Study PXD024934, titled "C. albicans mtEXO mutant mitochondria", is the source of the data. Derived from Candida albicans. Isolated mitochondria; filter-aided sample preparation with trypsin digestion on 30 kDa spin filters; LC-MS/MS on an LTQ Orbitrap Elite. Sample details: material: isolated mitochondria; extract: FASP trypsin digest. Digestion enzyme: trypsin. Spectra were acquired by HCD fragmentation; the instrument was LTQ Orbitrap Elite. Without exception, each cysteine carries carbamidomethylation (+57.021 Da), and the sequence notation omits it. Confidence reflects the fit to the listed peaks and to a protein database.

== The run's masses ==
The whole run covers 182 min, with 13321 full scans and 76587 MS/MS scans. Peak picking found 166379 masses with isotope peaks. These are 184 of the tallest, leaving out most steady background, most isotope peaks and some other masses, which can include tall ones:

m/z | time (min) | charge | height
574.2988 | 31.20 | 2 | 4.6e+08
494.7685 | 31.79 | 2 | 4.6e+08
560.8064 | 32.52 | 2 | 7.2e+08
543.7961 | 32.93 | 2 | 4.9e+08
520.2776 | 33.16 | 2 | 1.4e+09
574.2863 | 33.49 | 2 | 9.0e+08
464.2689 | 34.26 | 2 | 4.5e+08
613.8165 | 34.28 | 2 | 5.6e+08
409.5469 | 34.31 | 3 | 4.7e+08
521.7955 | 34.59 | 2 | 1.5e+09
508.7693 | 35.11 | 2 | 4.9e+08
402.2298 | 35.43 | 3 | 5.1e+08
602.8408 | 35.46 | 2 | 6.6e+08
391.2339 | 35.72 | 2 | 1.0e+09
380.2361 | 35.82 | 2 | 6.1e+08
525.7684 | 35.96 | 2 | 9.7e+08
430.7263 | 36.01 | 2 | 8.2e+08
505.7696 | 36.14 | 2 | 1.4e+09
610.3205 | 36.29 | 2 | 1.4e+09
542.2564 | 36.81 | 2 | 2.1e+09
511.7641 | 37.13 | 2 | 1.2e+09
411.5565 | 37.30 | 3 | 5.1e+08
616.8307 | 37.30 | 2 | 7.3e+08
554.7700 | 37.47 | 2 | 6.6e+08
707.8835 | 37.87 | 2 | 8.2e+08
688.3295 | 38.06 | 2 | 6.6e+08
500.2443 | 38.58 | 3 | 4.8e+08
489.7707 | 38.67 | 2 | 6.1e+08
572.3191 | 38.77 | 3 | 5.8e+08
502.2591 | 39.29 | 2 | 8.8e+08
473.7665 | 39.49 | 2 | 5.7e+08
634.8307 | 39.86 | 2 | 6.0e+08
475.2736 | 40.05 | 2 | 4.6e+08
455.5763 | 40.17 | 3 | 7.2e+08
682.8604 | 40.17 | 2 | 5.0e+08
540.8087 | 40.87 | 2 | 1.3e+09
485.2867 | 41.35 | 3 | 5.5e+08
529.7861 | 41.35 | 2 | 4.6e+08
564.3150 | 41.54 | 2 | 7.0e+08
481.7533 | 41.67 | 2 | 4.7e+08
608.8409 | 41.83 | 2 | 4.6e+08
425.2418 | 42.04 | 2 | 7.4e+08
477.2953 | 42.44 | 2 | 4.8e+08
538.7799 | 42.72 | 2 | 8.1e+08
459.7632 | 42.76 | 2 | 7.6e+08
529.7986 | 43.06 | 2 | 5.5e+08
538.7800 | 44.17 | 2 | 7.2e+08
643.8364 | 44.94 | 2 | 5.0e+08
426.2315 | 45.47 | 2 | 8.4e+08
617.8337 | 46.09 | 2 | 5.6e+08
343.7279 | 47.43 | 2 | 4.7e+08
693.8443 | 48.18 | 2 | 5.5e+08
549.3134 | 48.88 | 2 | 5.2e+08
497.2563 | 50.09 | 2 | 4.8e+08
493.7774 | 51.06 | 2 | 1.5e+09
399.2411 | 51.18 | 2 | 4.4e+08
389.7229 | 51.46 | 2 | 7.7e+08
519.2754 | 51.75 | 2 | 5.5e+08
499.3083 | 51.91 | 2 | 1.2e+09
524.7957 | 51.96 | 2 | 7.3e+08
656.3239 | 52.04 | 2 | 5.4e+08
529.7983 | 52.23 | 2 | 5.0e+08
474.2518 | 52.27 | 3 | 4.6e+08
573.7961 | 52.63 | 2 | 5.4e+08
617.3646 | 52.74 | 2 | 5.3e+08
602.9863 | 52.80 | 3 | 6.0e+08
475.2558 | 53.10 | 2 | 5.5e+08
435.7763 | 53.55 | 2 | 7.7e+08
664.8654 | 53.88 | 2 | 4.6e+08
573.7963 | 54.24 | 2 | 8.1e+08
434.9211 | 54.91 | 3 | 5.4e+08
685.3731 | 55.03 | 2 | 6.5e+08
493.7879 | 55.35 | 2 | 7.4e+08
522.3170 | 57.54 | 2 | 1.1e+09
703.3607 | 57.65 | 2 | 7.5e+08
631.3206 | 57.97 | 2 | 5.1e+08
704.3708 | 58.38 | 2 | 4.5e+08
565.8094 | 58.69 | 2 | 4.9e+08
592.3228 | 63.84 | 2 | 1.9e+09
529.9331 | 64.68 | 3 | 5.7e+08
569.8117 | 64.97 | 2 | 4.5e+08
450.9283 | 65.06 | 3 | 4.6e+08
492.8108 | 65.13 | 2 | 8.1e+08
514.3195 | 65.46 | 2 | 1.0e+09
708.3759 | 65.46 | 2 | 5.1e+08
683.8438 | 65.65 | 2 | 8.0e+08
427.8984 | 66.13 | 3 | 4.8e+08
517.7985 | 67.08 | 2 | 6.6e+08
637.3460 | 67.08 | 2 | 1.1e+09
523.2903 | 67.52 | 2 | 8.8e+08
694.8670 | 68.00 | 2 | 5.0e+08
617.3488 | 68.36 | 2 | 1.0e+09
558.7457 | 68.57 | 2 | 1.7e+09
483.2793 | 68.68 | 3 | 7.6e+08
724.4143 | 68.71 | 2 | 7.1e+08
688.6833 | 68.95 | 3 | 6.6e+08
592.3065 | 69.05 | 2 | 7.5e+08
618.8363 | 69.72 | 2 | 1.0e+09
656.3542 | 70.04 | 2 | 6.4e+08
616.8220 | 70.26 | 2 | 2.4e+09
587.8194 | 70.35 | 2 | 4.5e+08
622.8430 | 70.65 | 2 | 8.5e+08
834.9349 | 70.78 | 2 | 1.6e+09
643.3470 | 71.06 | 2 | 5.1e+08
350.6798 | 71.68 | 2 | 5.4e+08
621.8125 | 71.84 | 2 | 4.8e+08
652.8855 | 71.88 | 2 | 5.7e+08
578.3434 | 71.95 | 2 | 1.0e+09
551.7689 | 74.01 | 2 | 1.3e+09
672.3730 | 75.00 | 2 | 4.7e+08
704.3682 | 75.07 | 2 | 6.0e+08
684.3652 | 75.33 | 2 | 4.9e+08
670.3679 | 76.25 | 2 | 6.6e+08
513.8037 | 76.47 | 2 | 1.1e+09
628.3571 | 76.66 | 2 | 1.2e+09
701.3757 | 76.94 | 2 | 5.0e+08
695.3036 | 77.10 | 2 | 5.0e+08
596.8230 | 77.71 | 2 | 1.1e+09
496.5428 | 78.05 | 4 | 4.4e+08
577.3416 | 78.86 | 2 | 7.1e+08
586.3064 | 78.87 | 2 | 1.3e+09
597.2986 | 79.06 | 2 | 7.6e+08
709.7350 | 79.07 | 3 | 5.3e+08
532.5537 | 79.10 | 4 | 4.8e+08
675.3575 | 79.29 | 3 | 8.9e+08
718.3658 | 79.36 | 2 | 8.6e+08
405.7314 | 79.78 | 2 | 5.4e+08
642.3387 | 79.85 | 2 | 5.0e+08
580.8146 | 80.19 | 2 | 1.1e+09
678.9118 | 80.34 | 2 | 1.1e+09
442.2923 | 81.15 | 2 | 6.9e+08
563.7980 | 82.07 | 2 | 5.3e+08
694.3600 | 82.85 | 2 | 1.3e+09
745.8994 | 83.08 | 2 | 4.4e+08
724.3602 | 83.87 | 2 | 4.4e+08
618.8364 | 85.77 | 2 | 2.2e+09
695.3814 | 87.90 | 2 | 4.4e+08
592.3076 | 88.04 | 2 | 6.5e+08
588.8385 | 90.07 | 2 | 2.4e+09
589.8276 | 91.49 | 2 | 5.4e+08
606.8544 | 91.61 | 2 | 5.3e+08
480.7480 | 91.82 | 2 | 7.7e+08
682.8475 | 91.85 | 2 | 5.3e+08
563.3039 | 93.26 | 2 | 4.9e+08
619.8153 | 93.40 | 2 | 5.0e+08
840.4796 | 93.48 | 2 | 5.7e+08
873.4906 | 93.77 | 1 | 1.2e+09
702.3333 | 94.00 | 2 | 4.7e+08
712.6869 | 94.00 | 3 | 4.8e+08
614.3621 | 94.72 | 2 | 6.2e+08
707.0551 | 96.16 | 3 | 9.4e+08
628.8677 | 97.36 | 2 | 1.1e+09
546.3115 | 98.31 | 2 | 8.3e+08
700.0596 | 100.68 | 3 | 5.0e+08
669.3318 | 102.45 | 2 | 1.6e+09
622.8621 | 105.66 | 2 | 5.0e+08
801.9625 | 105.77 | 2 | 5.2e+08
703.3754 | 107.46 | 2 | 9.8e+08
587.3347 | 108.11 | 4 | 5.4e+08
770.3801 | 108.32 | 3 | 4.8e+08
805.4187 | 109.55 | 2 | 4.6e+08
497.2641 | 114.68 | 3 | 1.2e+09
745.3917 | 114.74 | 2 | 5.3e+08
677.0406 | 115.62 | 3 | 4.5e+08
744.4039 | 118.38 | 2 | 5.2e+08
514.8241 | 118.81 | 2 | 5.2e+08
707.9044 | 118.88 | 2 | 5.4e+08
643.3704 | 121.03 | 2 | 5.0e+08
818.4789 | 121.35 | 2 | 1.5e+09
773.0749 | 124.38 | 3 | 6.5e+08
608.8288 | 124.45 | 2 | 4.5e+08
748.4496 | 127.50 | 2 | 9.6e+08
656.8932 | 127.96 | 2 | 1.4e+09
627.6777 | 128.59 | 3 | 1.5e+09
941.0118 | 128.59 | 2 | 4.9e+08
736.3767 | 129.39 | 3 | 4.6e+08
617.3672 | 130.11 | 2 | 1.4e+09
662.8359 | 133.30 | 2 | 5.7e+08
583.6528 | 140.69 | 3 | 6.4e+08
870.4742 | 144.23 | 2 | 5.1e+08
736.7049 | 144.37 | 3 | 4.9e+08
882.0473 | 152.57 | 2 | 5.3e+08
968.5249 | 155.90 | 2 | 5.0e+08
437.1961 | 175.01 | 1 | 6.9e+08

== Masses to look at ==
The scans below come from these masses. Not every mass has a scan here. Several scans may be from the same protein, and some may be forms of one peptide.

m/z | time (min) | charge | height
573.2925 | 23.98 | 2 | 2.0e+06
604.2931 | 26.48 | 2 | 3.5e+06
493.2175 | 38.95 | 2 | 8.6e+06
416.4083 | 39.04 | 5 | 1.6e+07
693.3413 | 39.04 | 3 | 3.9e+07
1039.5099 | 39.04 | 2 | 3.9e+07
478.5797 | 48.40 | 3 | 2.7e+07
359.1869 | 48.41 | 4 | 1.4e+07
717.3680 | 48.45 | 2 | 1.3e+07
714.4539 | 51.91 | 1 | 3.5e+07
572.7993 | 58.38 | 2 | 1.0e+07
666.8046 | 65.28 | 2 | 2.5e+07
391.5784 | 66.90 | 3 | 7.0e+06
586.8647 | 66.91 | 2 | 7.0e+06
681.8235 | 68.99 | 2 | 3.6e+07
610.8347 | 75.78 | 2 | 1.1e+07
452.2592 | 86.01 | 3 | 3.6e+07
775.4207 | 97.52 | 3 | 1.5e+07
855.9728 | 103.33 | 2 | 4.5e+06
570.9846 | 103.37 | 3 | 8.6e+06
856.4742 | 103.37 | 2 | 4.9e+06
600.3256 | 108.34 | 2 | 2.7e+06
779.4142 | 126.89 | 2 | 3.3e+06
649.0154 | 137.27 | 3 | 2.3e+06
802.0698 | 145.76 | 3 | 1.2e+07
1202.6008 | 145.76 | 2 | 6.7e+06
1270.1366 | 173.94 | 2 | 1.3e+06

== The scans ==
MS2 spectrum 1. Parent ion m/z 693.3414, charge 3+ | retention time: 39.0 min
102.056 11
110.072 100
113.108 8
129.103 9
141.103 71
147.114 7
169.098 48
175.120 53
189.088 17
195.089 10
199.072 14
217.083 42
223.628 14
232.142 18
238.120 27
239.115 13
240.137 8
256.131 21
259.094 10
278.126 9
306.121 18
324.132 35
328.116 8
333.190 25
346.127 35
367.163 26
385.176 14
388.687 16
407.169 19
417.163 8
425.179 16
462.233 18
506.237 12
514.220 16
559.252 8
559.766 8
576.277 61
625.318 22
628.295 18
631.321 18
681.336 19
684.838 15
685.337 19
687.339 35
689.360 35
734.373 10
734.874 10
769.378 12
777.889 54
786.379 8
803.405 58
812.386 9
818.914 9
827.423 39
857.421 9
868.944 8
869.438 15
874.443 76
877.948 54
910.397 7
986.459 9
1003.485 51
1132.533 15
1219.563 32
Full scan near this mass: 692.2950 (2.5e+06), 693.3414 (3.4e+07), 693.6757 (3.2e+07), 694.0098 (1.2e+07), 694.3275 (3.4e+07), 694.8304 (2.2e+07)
Assignments:
y1	175.12
y3++	223.63
y6++	388.69
y10++	559.77
y11++	628.30
y12++	684.84
y13++	734.37
y14++	777.89
y15++	827.42
y16++	877.95
y17+++	631.32
b3	324.13
b4	425.18
y14-NH3++	769.38
y15-NH3++	818.91
y16-H2O++	868.94
y16-NH3++	869.44
b3-H2O	306.12
b4-H2O	407.17
b5-H2O	506.24
a1	102.06
parent-H2O+++	687.34
imm(H)	110.07
y12++ iso1	685.34
y13++ iso1	734.87
Peptide matches: {"EGHTVSVLHGGLDNTDRDR": "99%"}
From: ATP-dependent RNA helicase DBP5 (DBP5, Q5AJD0)

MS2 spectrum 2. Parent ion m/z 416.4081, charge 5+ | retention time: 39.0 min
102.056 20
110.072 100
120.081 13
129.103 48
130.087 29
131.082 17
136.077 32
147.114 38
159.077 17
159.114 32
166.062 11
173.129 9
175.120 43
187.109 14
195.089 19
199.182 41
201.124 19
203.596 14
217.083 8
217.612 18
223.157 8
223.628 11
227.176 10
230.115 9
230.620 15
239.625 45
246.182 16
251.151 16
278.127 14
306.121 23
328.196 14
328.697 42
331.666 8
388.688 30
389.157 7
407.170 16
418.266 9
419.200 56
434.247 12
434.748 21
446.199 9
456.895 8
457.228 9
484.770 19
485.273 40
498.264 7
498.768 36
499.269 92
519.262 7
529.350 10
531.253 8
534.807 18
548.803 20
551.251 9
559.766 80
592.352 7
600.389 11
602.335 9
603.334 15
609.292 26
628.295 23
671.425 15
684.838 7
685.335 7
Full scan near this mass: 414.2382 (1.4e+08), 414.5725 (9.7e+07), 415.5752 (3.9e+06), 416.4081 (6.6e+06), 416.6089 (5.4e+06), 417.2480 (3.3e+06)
Same neutral mass as scan 1, in a different charge state and at about the same time. The peaks in common include scan 1's y1, y3++, y6++, y10++, y11++ and y12++.
Assignments:
y1	175.12
y3++	223.63
y5++	331.67
y6++	388.69
y7++	446.20
y9++	531.25
y10++	559.77
y11++	628.30
y11+++	419.20
y12++	684.84
y12+++	456.90
y10-NH3++	551.25
b3-H2O	306.12
b4-H2O	407.17
a1	102.06
a2	159.08
imm(H)	110.07
y12+++ iso1	457.23
y12++ iso1	685.34
Peptide matches: {"EGHTVSVLHGGLDNTDRDR": "99%"}
From: ATP-dependent RNA helicase DBP5 (DBP5, Q5AJD0)

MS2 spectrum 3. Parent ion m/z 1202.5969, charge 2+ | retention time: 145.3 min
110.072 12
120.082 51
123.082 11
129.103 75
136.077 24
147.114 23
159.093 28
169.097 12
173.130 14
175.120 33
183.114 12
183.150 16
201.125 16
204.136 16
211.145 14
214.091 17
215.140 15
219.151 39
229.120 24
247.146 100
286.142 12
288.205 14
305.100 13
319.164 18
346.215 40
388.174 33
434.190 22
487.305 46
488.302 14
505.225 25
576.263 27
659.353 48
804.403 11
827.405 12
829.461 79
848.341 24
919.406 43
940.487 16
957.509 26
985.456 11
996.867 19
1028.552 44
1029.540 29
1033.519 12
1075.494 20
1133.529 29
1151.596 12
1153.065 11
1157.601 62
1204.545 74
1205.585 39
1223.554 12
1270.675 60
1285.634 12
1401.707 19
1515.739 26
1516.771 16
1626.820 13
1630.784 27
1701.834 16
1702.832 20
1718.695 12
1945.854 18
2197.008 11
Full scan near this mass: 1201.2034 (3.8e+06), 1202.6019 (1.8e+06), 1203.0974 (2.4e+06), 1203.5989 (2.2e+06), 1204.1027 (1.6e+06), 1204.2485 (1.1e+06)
Assignments:
y1	175.12
y2	288.21
y4	487.31
y6	659.35
y8	829.46
y9	957.51
y10	1028.55
y11	1157.60
y12	1270.68
y13	1401.71
y14	1515.74
y15	1630.78
y16	1701.83
y18	1945.85
y21++	1153.07
b2	247.15
b3	346.22
y9-NH3	940.49
b9-H2O	985.46
a2	219.15
LD-CO internal	201.13
LD internal	229.12
LGD internal	286.14
imm(F)	120.08
y16 iso1	1702.83
Peptide matches: {"VFVLDEADNMLEAQGLGDQAIR": "99%"}
From: ATP-dependent RNA helicase DBP5 (DBP5, Q5AJD0)

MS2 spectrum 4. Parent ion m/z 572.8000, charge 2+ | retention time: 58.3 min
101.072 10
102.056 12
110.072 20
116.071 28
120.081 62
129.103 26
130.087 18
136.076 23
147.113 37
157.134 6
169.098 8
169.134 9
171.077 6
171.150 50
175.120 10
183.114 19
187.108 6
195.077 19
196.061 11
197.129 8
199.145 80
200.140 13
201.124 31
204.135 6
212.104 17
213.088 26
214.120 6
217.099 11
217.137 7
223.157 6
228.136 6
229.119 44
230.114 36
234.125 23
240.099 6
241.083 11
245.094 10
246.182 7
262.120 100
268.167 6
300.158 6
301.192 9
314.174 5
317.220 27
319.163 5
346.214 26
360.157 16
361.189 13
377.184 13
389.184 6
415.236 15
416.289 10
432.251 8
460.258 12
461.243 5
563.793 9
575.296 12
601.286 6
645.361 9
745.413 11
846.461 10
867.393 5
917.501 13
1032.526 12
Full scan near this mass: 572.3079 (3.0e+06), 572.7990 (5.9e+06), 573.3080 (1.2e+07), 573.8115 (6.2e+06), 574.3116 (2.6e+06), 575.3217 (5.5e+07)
Assignments:
y1	147.11
y3	317.22
y4	432.25
y6	645.36
y1-H2O	129.10
y1-NH3	130.09
y6-H2O++	314.17
b2-H2O	240.10
b2-NH3	241.08
b8-H2O	867.39
a1	101.07
a2	230.11
parent-H2O++	563.79
imm(E)	102.06
Peptide matches: {"QEELNVDGIK": "90%"}
From: ATP-dependent RNA helicase DBP5 (DBP5, Q5AJD0)

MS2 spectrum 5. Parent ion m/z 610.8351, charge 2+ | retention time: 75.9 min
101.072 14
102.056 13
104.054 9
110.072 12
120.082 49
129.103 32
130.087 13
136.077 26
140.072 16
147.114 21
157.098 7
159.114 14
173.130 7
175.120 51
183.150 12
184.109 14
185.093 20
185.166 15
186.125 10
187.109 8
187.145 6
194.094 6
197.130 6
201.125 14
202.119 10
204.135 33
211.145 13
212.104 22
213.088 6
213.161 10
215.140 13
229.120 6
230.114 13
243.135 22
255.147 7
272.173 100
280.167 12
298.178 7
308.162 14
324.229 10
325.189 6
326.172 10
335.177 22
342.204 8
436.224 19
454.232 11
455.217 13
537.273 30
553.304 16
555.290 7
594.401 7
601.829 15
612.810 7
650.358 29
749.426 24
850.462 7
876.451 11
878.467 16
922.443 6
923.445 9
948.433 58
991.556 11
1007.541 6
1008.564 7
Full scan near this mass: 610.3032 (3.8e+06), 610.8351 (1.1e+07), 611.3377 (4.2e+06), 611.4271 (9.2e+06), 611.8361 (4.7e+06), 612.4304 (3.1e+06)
Assignments:
y1	147.11
y2	204.14
y3	335.18
y4	436.22
y5	537.27
y6	650.36
y7	749.43
y8	878.47
y9	991.56
b2	230.11
y1-H2O	129.10
y1-NH3	130.09
y2-H2O	186.13
y2-NH3	187.11
b2-H2O	212.10
b2-NH3	213.09
b3-H2O	325.19
b3-NH3	326.17
b4-H2O	454.23
b4-NH3	455.22
b5-H2O	553.30
a1	101.07
a2	202.12
parent-H2O++	601.83
LEV internal	342.20
imm(E)	102.06
imm(M)	104.05
Peptide matches: {"QTLEVITTMGK": "99%"}
From: ATP-dependent RNA helicase DBP5 (DBP5, Q5AJD0)

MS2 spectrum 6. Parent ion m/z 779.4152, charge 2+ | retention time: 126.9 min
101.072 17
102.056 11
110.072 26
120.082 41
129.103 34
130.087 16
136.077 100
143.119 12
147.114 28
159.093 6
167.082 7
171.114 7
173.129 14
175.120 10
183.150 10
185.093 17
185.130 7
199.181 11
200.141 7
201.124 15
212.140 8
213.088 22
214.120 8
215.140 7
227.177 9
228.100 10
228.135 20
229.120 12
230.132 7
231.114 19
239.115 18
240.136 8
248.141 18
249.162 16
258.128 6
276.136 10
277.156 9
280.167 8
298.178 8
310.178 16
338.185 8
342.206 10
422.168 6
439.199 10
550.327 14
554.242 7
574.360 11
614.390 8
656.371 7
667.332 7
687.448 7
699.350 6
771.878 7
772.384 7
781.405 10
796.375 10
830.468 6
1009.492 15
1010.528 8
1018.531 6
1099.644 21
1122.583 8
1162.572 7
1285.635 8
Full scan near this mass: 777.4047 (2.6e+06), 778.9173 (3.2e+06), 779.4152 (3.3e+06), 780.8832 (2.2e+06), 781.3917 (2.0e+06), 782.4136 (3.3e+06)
Assignments:
y1	147.11
y6	574.36
y7	687.45
y11	1099.64
y11++	550.33
y13++	656.37
y1-H2O	129.10
y1-NH3	130.09
b3-H2O	228.10
Peptide matches: {"GSTPDPSDLLGGLSLK at M+1": "90%"}
From: ATP-dependent RNA helicase DBP5 (DBP5, Q5AJD0)

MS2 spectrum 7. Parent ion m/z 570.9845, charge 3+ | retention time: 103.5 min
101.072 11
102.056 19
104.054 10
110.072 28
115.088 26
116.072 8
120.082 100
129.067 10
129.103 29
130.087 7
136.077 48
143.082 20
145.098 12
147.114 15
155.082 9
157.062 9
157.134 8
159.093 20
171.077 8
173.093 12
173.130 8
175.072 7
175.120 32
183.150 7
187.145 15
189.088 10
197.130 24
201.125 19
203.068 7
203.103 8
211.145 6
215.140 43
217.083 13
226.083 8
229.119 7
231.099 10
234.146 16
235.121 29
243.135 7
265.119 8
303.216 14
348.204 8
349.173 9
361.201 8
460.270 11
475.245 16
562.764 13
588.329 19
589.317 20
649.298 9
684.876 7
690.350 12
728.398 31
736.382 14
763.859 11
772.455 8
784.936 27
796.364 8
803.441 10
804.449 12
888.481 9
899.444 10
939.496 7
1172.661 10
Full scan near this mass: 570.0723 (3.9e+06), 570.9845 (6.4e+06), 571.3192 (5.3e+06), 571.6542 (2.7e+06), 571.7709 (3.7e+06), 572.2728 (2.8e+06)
Assignments:
y1	175.12
y3	475.25
y4	588.33
y6	772.46
y11++	684.88
y12++	728.40
y13++	784.94
b2	143.08
b9	939.50
a2	115.09
imm(W)	159.09
Peptide matches: {"AALSIRPDDAILWNR": "99%"}
From: Peroxisomal targeting signal receptor (PEX5, O74711)

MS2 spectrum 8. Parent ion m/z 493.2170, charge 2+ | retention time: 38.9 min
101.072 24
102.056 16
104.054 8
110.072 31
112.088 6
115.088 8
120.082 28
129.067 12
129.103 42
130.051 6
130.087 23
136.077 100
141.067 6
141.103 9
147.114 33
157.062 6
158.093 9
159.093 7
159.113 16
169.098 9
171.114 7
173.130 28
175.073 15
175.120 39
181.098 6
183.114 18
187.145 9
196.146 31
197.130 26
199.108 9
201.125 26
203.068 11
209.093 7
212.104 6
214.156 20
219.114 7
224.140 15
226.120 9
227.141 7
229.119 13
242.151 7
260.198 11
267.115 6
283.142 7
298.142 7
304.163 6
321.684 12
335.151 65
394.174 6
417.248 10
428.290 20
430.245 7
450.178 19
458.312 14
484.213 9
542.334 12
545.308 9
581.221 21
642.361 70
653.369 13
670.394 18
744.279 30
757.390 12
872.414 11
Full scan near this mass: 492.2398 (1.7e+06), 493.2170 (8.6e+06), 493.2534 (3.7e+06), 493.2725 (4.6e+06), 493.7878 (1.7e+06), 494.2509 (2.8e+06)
Assignments:
y1	175.12
y2	335.15
y3	450.18
y4	581.22
y5	744.28
b2	242.15
y1-NH3	158.09
b2-H2O	224.14
a1	101.07
a2	214.16
parent-H2O++	484.21
imm(M)	104.05
imm(R-NH3)	112.09
imm(Y)	136.08
Peptide matches: {"QLYMDCR": "99%"}
From: ATP-dependent RNA helicase DBP5 (DBP5, Q5AJD0)

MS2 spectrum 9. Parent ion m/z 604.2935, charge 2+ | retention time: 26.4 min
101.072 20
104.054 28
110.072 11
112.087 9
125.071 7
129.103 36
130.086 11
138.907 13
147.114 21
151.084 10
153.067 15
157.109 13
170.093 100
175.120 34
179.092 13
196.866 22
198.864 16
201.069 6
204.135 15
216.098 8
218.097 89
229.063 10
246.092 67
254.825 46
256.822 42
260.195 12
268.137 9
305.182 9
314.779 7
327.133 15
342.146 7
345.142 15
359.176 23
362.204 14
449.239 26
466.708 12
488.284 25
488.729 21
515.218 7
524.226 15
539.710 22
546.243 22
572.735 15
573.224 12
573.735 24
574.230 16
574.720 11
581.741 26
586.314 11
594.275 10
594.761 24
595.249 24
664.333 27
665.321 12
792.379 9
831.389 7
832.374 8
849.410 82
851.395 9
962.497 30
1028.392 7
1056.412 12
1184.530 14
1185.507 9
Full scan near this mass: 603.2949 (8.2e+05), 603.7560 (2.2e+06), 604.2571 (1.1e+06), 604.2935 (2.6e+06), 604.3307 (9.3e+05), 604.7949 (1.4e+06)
Assignments:
y1	147.11
y2	204.14
y3	305.18
y4	362.20
y5	449.24
y7	664.33
y8	792.38
y9	849.41
y10	962.50
b2	246.09
b3	359.18
y1-H2O	129.10
y1-NH3	130.09
y9-H2O	831.39
y9-NH3	832.37
b2-NH3	229.06
b3-NH3	342.15
a2	218.10
GTG internal	216.10
imm(Q)	101.07
imm(M)	104.05
Peptide matches: {"NMIGQSQSGTGK": "99%"}
From: ATP-dependent RNA helicase DBP5 (DBP5, Q5AJD0)

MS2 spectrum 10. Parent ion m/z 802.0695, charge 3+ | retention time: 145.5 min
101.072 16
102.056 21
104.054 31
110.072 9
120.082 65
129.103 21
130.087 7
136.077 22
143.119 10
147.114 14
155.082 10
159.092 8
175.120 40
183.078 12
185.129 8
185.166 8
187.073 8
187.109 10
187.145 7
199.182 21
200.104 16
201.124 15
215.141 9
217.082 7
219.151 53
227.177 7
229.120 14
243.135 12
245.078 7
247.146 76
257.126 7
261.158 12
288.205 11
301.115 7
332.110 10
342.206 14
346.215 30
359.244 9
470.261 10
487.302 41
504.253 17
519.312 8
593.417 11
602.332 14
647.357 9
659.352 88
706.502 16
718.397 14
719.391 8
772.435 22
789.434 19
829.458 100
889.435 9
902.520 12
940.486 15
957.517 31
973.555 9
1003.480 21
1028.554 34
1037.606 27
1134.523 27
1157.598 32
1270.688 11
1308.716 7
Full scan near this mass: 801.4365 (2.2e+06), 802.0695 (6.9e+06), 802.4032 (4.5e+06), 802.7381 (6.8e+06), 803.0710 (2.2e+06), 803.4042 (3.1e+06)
The same neutral mass as scan 3, in a different charge state and at about the same time. Shared peaks include scan 3's y2, y4, y6, y8, y9, y10, y11 and y12.
Assignments:
y1	175.12
y2	288.21
y3	359.24
y4	487.30
y5	602.33
y6	659.35
y7	772.44
y8	829.46
y9	957.52
y10	1028.55
y11	1157.60
y12	1270.69
b2	247.15
b3	346.22
b8	889.44
b9	1003.48
b10	1134.52
y9-NH3	940.49
y9-H2O++	470.26
a2	219.15
AI internal	185.13
AD internal	187.07
AQ internal	200.10
LD-CO internal	201.12
LE-CO internal	215.14
DE-CO internal	217.08
LD internal	229.12
LE internal	243.14
DE internal	245.08
AQG internal	257.13
ADN internal	301.12
imm(Q)	101.07
imm(E)	102.06
imm(M)	104.05
imm(F)	120.08
Peptide matches: {"VFVLDEADNMLEAQGLGDQAIR": "99%"}
From: ATP-dependent RNA helicase DBP5 (DBP5, Q5AJD0)

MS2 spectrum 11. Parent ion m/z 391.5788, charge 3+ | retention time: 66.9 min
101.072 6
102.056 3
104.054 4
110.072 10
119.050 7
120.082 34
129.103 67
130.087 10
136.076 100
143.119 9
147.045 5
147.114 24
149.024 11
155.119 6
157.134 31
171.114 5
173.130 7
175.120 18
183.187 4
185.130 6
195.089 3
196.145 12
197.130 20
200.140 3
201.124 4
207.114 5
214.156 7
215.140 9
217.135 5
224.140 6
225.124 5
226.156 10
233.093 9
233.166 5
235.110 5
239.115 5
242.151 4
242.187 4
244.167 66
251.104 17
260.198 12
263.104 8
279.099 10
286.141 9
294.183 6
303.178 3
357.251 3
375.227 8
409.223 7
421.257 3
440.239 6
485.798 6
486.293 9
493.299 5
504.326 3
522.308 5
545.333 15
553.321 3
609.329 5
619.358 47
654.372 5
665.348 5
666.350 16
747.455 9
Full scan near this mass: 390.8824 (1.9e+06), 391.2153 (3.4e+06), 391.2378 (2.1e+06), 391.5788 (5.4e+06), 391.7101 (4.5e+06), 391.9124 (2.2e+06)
Assignments:
y1	175.12
y3	421.26
y4	522.31
y5	619.36
y6	747.46
b2	185.13
y8-H2O++	485.80
y8-NH3++	486.29
a2	157.13
imm(Q)	101.07
imm(F)	120.08
Peptide matches: {"ALQLKPTFVR": "99%"}
From: Peroxisomal targeting signal receptor (PEX5, O74711)

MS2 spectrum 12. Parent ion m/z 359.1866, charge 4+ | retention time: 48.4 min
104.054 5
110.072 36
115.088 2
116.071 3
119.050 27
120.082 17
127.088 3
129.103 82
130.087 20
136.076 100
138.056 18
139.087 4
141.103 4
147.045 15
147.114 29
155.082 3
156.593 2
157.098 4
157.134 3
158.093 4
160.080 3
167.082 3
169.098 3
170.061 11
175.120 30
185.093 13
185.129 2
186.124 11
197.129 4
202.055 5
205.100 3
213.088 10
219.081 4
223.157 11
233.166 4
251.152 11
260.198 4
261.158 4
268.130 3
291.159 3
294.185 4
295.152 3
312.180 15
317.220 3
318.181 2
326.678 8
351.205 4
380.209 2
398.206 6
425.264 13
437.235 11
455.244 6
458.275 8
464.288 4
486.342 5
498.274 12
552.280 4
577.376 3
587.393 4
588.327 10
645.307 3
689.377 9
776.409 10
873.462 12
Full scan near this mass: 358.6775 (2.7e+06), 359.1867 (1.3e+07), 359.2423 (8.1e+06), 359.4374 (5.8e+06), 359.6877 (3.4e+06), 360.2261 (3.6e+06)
Assignments:
y1	175.12
y2	312.18
y2++	156.59
y3	425.26
y4	588.33
y5	689.38
y6	776.41
y7	873.46
y7++	437.24
y1-NH3	158.09
y2-NH3	295.15
GKPD internal	398.21
imm(H)	110.07
imm(Y)	136.08
Peptide matches: {"YGKPDPSTYLHR": "99%"}
From: ATP-dependent RNA helicase DBP5 (DBP5, Q5AJD0)

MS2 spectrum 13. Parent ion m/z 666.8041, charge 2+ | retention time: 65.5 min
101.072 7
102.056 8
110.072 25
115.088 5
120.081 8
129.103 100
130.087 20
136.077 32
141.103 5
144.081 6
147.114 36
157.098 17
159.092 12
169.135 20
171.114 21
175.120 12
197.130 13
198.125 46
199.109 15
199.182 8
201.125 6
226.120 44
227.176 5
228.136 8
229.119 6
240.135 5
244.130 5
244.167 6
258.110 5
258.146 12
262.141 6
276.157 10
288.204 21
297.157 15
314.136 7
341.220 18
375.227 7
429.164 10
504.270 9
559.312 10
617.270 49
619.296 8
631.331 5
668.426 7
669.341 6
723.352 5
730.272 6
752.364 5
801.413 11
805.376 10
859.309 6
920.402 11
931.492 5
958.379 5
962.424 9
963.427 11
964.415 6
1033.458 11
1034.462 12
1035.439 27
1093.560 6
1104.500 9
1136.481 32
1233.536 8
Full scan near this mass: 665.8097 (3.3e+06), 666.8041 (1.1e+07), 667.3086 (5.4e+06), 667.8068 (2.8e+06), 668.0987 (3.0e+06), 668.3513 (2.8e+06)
Assignments:
y1	147.11
y2	276.16
y3	375.23
y4	504.27
y5	619.30
y6	805.38
y7	920.40
y8	1035.44
y9	1136.48
y10	1233.54
y10++	617.27
b2	197.13
b8	958.38
y1-H2O	129.10
y1-NH3	130.09
y2-H2O	258.15
a2	169.14
PTD internal	314.14
PTDD internal	429.16
PTDDWD internal	730.27
imm(E)	102.06
imm(W)	159.09
Peptide matches: {"VPTDDWDEVEK": "99%"}
From: ATP-dependent RNA helicase DBP5 (DBP5, Q5AJD0)

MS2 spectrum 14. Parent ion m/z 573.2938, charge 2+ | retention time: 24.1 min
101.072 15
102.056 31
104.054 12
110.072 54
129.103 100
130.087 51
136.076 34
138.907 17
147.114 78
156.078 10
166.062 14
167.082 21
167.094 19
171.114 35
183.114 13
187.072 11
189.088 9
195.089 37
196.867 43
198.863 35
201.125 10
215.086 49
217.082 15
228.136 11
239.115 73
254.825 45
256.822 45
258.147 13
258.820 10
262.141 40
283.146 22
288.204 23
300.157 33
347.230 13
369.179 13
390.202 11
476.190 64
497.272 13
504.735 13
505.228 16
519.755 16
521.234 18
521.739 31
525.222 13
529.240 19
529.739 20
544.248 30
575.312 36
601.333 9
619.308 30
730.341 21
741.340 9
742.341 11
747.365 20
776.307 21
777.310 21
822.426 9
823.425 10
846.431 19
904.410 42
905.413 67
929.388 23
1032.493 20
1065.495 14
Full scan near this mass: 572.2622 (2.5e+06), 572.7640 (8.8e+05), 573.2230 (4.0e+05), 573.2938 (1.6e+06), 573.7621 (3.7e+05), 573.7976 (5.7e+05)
Assignments:
y1	147.11
y3	390.20
y5	619.31
y6	747.37
y7	846.43
y9	1032.49
b2	171.11
b3	300.16
y1-H2O	129.10
y1-NH3	130.09
y2-H2O	258.15
y6-NH3	730.34
imm(Q)	101.07
imm(E)	102.06
Peptide matches: {"LGEVQTQNEK": "99%"}
From: Peroxisomal targeting signal receptor (PEX5, O74711)

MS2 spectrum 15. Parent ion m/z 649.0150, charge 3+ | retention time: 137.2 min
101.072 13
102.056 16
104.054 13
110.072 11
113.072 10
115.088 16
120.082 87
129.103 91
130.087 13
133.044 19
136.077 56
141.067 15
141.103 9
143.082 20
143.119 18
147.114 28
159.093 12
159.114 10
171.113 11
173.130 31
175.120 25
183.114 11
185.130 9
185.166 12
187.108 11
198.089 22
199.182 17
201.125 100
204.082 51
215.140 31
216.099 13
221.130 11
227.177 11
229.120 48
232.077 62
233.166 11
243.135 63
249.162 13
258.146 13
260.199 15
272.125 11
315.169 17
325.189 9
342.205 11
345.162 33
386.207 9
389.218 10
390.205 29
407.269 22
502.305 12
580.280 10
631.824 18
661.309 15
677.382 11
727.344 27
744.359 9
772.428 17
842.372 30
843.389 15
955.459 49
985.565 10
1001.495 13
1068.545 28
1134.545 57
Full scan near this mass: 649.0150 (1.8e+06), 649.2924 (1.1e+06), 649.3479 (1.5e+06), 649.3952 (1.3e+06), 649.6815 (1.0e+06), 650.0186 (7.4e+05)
Assignments:
y1	175.12
y5	677.38
y9	1134.55
y10++	631.82
b2	229.12
b3	342.21
a2	201.13
imm(Q)	101.07
imm(E)	102.06
imm(M)	104.05
imm(F)	120.08
Peptide matches: {"DLLELVKPNMDLNQFR": "90%"}
From: Peroxisomal targeting signal receptor (PEX5, O74711)

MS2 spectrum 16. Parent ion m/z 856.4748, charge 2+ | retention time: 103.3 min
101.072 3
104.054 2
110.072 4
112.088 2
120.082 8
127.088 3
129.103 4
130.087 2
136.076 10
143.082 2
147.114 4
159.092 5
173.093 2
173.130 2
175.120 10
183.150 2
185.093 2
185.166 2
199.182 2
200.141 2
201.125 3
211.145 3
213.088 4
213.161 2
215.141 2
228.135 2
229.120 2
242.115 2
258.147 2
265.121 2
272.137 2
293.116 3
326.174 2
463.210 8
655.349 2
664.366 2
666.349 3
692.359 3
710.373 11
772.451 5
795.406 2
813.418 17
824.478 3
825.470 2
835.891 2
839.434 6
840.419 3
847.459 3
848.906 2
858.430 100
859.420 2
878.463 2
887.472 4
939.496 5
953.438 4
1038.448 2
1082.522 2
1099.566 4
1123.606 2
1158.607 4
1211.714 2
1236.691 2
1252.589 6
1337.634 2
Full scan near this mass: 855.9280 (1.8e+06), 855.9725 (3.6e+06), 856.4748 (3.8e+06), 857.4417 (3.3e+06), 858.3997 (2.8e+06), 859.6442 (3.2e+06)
Assignments:
y1	175.12
y6	772.45
y7	887.47
y9	1099.57
b2	143.08
b8	824.48
b9	939.50
b11	1123.61
b12	1236.69
y2-NH3	272.14
y9-NH3	1082.52
parent-NH3++	847.46
imm(R-NH3)	112.09
imm(W)	159.09
Peptide matches: {"AALSIRPDDAILWNR at M+1": "99%"}
From: Peroxisomal targeting signal receptor (PEX5, O74711)

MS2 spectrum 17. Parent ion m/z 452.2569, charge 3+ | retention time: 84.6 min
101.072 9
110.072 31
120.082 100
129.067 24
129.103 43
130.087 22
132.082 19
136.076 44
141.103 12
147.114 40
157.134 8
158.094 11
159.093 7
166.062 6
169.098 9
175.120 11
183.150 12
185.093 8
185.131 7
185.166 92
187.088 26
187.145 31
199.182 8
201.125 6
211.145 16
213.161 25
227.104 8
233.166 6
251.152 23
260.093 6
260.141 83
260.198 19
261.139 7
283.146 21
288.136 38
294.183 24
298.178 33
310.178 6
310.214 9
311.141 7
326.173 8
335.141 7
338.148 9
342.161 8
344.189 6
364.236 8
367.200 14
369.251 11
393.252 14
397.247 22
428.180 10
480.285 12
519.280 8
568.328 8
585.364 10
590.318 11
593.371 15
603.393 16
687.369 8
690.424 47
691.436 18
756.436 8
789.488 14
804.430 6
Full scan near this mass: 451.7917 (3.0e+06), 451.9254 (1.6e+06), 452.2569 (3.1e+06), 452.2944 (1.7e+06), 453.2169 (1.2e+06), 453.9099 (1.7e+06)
Assignments:
y1	147.11
y2	294.18
y3	393.25
y5	603.39
y6	690.42
y1-H2O	129.10
y1-NH3	130.09
a2	201.13
SPL internal	298.18
PLV internal	310.21
SPLV internal	397.25
imm(H)	110.07
imm(F)	120.08
imm(W)	159.09
Peptide matches: {"LDWLHSPLVFK": "90%"}
From: Uncharacterized protein (CAALFM_C110110WA, A0A1D8PES6)
Probable second peptide in the scan: IHLFGVPASGDLK [z=3] - b2 251.15, y2 260.20, b3 364.24, y5 519.28, b5 568.33, y6 590.32, y7 687.37

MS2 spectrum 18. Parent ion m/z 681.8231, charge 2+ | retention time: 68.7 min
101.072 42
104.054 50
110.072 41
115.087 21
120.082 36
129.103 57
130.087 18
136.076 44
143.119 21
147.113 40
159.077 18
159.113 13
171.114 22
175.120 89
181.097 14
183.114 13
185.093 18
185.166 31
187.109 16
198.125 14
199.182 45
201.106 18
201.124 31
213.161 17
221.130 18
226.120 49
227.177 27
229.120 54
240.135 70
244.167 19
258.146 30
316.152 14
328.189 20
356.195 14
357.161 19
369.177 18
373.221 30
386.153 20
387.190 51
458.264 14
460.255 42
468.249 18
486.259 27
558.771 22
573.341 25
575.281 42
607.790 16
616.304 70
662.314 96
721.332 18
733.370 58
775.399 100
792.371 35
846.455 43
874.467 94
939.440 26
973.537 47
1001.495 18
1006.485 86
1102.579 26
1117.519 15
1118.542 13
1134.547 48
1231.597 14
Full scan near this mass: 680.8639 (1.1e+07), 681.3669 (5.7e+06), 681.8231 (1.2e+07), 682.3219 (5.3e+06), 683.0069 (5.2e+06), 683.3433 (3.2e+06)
Assignments:
y1	175.12
y3	373.22
y4	460.26
y5	573.34
y6	733.37
y7	846.46
y8	1006.49
y9	1134.55
y10	1231.60
y10++	616.30
b3	357.16
y3-NH3	356.20
y9-NH3	1117.52
y9-H2O++	558.77
y10-NH3++	607.79
a2	201.11
PQC internal	386.15
imm(Q)	101.07
imm(M)	104.05
Peptide matches: {"MPQCLCLSPTR": "99%"}
From: ATP-dependent RNA helicase DBP5 (DBP5, Q5AJD0)

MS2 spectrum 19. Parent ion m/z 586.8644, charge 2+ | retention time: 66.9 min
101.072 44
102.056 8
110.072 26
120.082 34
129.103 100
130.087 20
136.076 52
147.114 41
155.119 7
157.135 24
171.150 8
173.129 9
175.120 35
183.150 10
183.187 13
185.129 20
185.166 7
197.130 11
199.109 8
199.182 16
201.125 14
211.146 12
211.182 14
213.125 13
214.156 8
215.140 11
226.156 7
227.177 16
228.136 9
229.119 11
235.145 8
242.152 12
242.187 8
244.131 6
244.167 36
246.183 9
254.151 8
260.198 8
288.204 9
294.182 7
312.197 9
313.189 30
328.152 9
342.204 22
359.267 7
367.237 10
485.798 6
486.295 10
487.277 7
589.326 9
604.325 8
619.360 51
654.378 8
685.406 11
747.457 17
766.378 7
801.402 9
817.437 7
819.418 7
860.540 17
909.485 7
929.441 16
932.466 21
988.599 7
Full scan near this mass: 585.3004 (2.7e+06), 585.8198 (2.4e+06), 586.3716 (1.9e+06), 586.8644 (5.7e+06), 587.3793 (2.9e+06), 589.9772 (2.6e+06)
The same neutral mass as scan 11, at another charge and at about the same time. Shared peaks include scan 11's b2, y1, y5 and y6.
Assignments:
y1	175.12
y5	619.36
y6	747.46
y7	860.54
y8	988.60
b2	185.13
b3	313.19
y8-H2O++	485.80
y8-NH3++	486.30
a2	157.14
imm(Q)	101.07
imm(F)	120.08
Peptide matches: {"ALQLKPTFVR": "99%"}
From: Peroxisomal targeting signal receptor (PEX5, O74711)

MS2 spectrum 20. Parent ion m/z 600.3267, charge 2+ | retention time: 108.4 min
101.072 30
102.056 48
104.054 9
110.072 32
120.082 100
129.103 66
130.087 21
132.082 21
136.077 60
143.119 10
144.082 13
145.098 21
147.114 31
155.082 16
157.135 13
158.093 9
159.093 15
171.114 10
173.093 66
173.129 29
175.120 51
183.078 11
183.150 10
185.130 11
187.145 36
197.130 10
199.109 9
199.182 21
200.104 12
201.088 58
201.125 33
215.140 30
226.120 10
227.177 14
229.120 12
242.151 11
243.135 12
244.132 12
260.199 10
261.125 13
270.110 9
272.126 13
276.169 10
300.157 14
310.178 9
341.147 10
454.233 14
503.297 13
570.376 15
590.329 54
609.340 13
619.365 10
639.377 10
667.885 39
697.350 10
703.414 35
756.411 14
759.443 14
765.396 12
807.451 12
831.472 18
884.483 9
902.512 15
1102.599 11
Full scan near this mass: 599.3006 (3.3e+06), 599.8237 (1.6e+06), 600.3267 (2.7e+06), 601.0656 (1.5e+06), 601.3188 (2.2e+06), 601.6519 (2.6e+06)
Assignments:
y1	175.12
y7	807.45
b2	173.09
b3	244.13
y1-NH3	158.09
b2-H2O	155.08
b3-H2O	226.12
a2	145.10
imm(M)	104.05
imm(F)	120.08
Peptide matches: {"TAAFSLTMLSR at M+2": "40%", "something else": "60%"}
From: ATP-dependent RNA helicase DBP5 (DBP5, Q5AJD0), if the peptide is right

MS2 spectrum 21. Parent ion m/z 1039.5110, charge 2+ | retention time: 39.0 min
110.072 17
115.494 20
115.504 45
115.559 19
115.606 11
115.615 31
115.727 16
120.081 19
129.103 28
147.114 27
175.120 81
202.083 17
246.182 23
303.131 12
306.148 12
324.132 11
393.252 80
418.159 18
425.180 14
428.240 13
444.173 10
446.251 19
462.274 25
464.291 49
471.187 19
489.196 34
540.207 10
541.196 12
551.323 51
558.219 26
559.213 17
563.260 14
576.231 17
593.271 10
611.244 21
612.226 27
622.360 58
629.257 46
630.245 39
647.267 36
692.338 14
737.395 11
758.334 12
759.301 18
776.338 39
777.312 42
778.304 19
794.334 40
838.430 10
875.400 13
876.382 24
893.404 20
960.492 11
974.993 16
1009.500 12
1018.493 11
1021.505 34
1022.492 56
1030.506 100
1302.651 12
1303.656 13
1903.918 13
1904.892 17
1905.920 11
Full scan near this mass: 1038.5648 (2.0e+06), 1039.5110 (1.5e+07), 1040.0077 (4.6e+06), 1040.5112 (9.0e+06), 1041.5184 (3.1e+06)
Same neutral mass as scan 1, in a different charge state and at about the same time. Shared peaks include scan 1's b3, b4 and y1.
Assignments:
y1	175.12
y3	446.25
y18++	974.99
b3	324.13
b4	425.18
b9	960.49
b13	1302.65
b18	1903.92
y3-H2O	428.24
b6-H2O	593.27
b7-H2O	692.34
parent-H2O++	1030.51
imm(H)	110.07
b13 iso1	1303.66
Peptide matches: {"EGHTVSVLHGGLDNTDRDR": "90%"}
From: ATP-dependent RNA helicase DBP5 (DBP5, Q5AJD0)

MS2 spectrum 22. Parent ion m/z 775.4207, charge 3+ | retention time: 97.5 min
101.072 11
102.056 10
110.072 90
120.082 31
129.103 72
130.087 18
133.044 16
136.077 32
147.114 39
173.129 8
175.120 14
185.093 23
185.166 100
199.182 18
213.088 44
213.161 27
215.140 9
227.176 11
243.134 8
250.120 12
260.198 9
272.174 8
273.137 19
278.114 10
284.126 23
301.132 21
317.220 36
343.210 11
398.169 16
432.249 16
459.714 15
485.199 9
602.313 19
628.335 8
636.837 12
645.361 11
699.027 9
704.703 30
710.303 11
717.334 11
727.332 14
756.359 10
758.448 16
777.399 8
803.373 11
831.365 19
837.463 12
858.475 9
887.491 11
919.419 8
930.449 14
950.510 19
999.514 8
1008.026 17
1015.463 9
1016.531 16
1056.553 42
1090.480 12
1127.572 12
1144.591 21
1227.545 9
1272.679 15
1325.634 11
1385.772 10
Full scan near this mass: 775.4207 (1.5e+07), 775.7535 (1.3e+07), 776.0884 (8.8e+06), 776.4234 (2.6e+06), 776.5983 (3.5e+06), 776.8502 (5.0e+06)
Relative to scan 4, this peptide measures about 1179.65 Da heavier. Shared peaks include that scan's y1, y3, y4 and y6.
Assignments:
y1	147.11
y2	260.20
y3	317.22
y4	432.25
y6	645.36
y7	758.45
y8	887.49
y9	1016.53
y10	1144.59
y11	1272.68
y12	1385.77
y17++	950.51
y18++	1008.03
y19++	1056.55
y19+++	704.70
b2	213.16
y1-H2O	129.10
y1-NH3	130.09
y6-NH3	628.34
y9-NH3	999.51
y10-NH3	1127.57
a2	185.17
PDA internal	284.13
PDAN internal	398.17
PDANS internal	485.20
imm(Q)	101.07
imm(E)	102.06
Peptide matches: {"LVPDANSLELKQEELNVDGIK": "99%"}
From: ATP-dependent RNA helicase DBP5 (DBP5, Q5AJD0)

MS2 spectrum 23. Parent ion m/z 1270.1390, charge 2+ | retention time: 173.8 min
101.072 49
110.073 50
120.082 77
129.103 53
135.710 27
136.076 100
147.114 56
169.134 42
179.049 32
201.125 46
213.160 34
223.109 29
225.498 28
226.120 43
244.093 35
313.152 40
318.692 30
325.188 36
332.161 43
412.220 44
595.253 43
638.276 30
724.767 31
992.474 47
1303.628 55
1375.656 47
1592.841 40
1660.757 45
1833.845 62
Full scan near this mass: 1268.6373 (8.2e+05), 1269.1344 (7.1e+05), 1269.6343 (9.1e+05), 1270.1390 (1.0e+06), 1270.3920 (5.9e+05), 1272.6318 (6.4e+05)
Assignments: none made
Peptide matches: none found

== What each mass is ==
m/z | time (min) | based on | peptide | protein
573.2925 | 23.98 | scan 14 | LGEVQTQNEK | PEX5
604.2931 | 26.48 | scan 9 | NMIGQSQSGTGK | DBP5
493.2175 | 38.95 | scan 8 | QLYMDCR | DBP5
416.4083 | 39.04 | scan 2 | EGHTVSVLHGGLDNTDRDR | DBP5
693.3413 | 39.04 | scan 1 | EGHTVSVLHGGLDNTDRDR | DBP5
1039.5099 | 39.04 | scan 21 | EGHTVSVLHGGLDNTDRDR | DBP5
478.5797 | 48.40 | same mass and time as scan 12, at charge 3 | YGKPDPSTYLHR | DBP5
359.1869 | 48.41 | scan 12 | YGKPDPSTYLHR | DBP5
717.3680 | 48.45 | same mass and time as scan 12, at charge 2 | YGKPDPSTYLHR | DBP5
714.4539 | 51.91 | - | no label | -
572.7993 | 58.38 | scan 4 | QEELNVDGIK | DBP5
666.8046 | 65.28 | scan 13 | VPTDDWDEVEK | DBP5
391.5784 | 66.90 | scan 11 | ALQLKPTFVR | PEX5
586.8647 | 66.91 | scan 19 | ALQLKPTFVR | PEX5
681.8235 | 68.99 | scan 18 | MPQCLCLSPTR | DBP5
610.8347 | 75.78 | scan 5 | QTLEVITTMGK | DBP5
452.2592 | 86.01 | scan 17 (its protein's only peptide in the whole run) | LDWLHSPLVFK | Uncharacterized protein (A0A1D8PES6) (rests on one peptide)
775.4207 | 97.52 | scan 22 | LVPDANSLELKQEELNVDGIK | DBP5
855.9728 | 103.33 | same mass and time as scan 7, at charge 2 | AALSIRPDDAILWNR | PEX5
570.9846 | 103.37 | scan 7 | AALSIRPDDAILWNR | PEX5
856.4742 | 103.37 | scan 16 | AALSIRPDDAILWNR at M+1 | PEX5
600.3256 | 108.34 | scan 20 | TAAFSLTMLSR at M+2 (only a guess) | DBP5, if the peptide is right
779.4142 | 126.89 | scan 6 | GSTPDPSDLLGGLSLK at M+1 | DBP5
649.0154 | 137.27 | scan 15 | DLLELVKPNMDLNQFR | PEX5
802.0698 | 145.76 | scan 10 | VFVLDEADNMLEAQGLGDQAIR | DBP5
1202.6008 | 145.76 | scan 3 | VFVLDEADNMLEAQGLGDQAIR | DBP5
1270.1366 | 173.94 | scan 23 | no label | -

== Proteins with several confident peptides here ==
- Scans 1, 2, 3, 4, 5, 6, 8, 9, 10, 12, 13, 18, 21 and 22: 11 peptides of ATP-dependent RNA helicase DBP5 (DBP5, Q5AJD0). These scans cover residues 35-50, 191-202, 220-230, 235-245, 293-314, 343-370, 411-429, 470-481 and 522-532 of its 540 residues. Scan 20 may belong here too.
- Scans 7, 11, 14, 15, 16 and 19: 4 peptides of Peroxisomal targeting signal receptor (PEX5, O74711). These scans cover residues 336-345, 465-479, 500-509 and 572-587 of its 592 residues.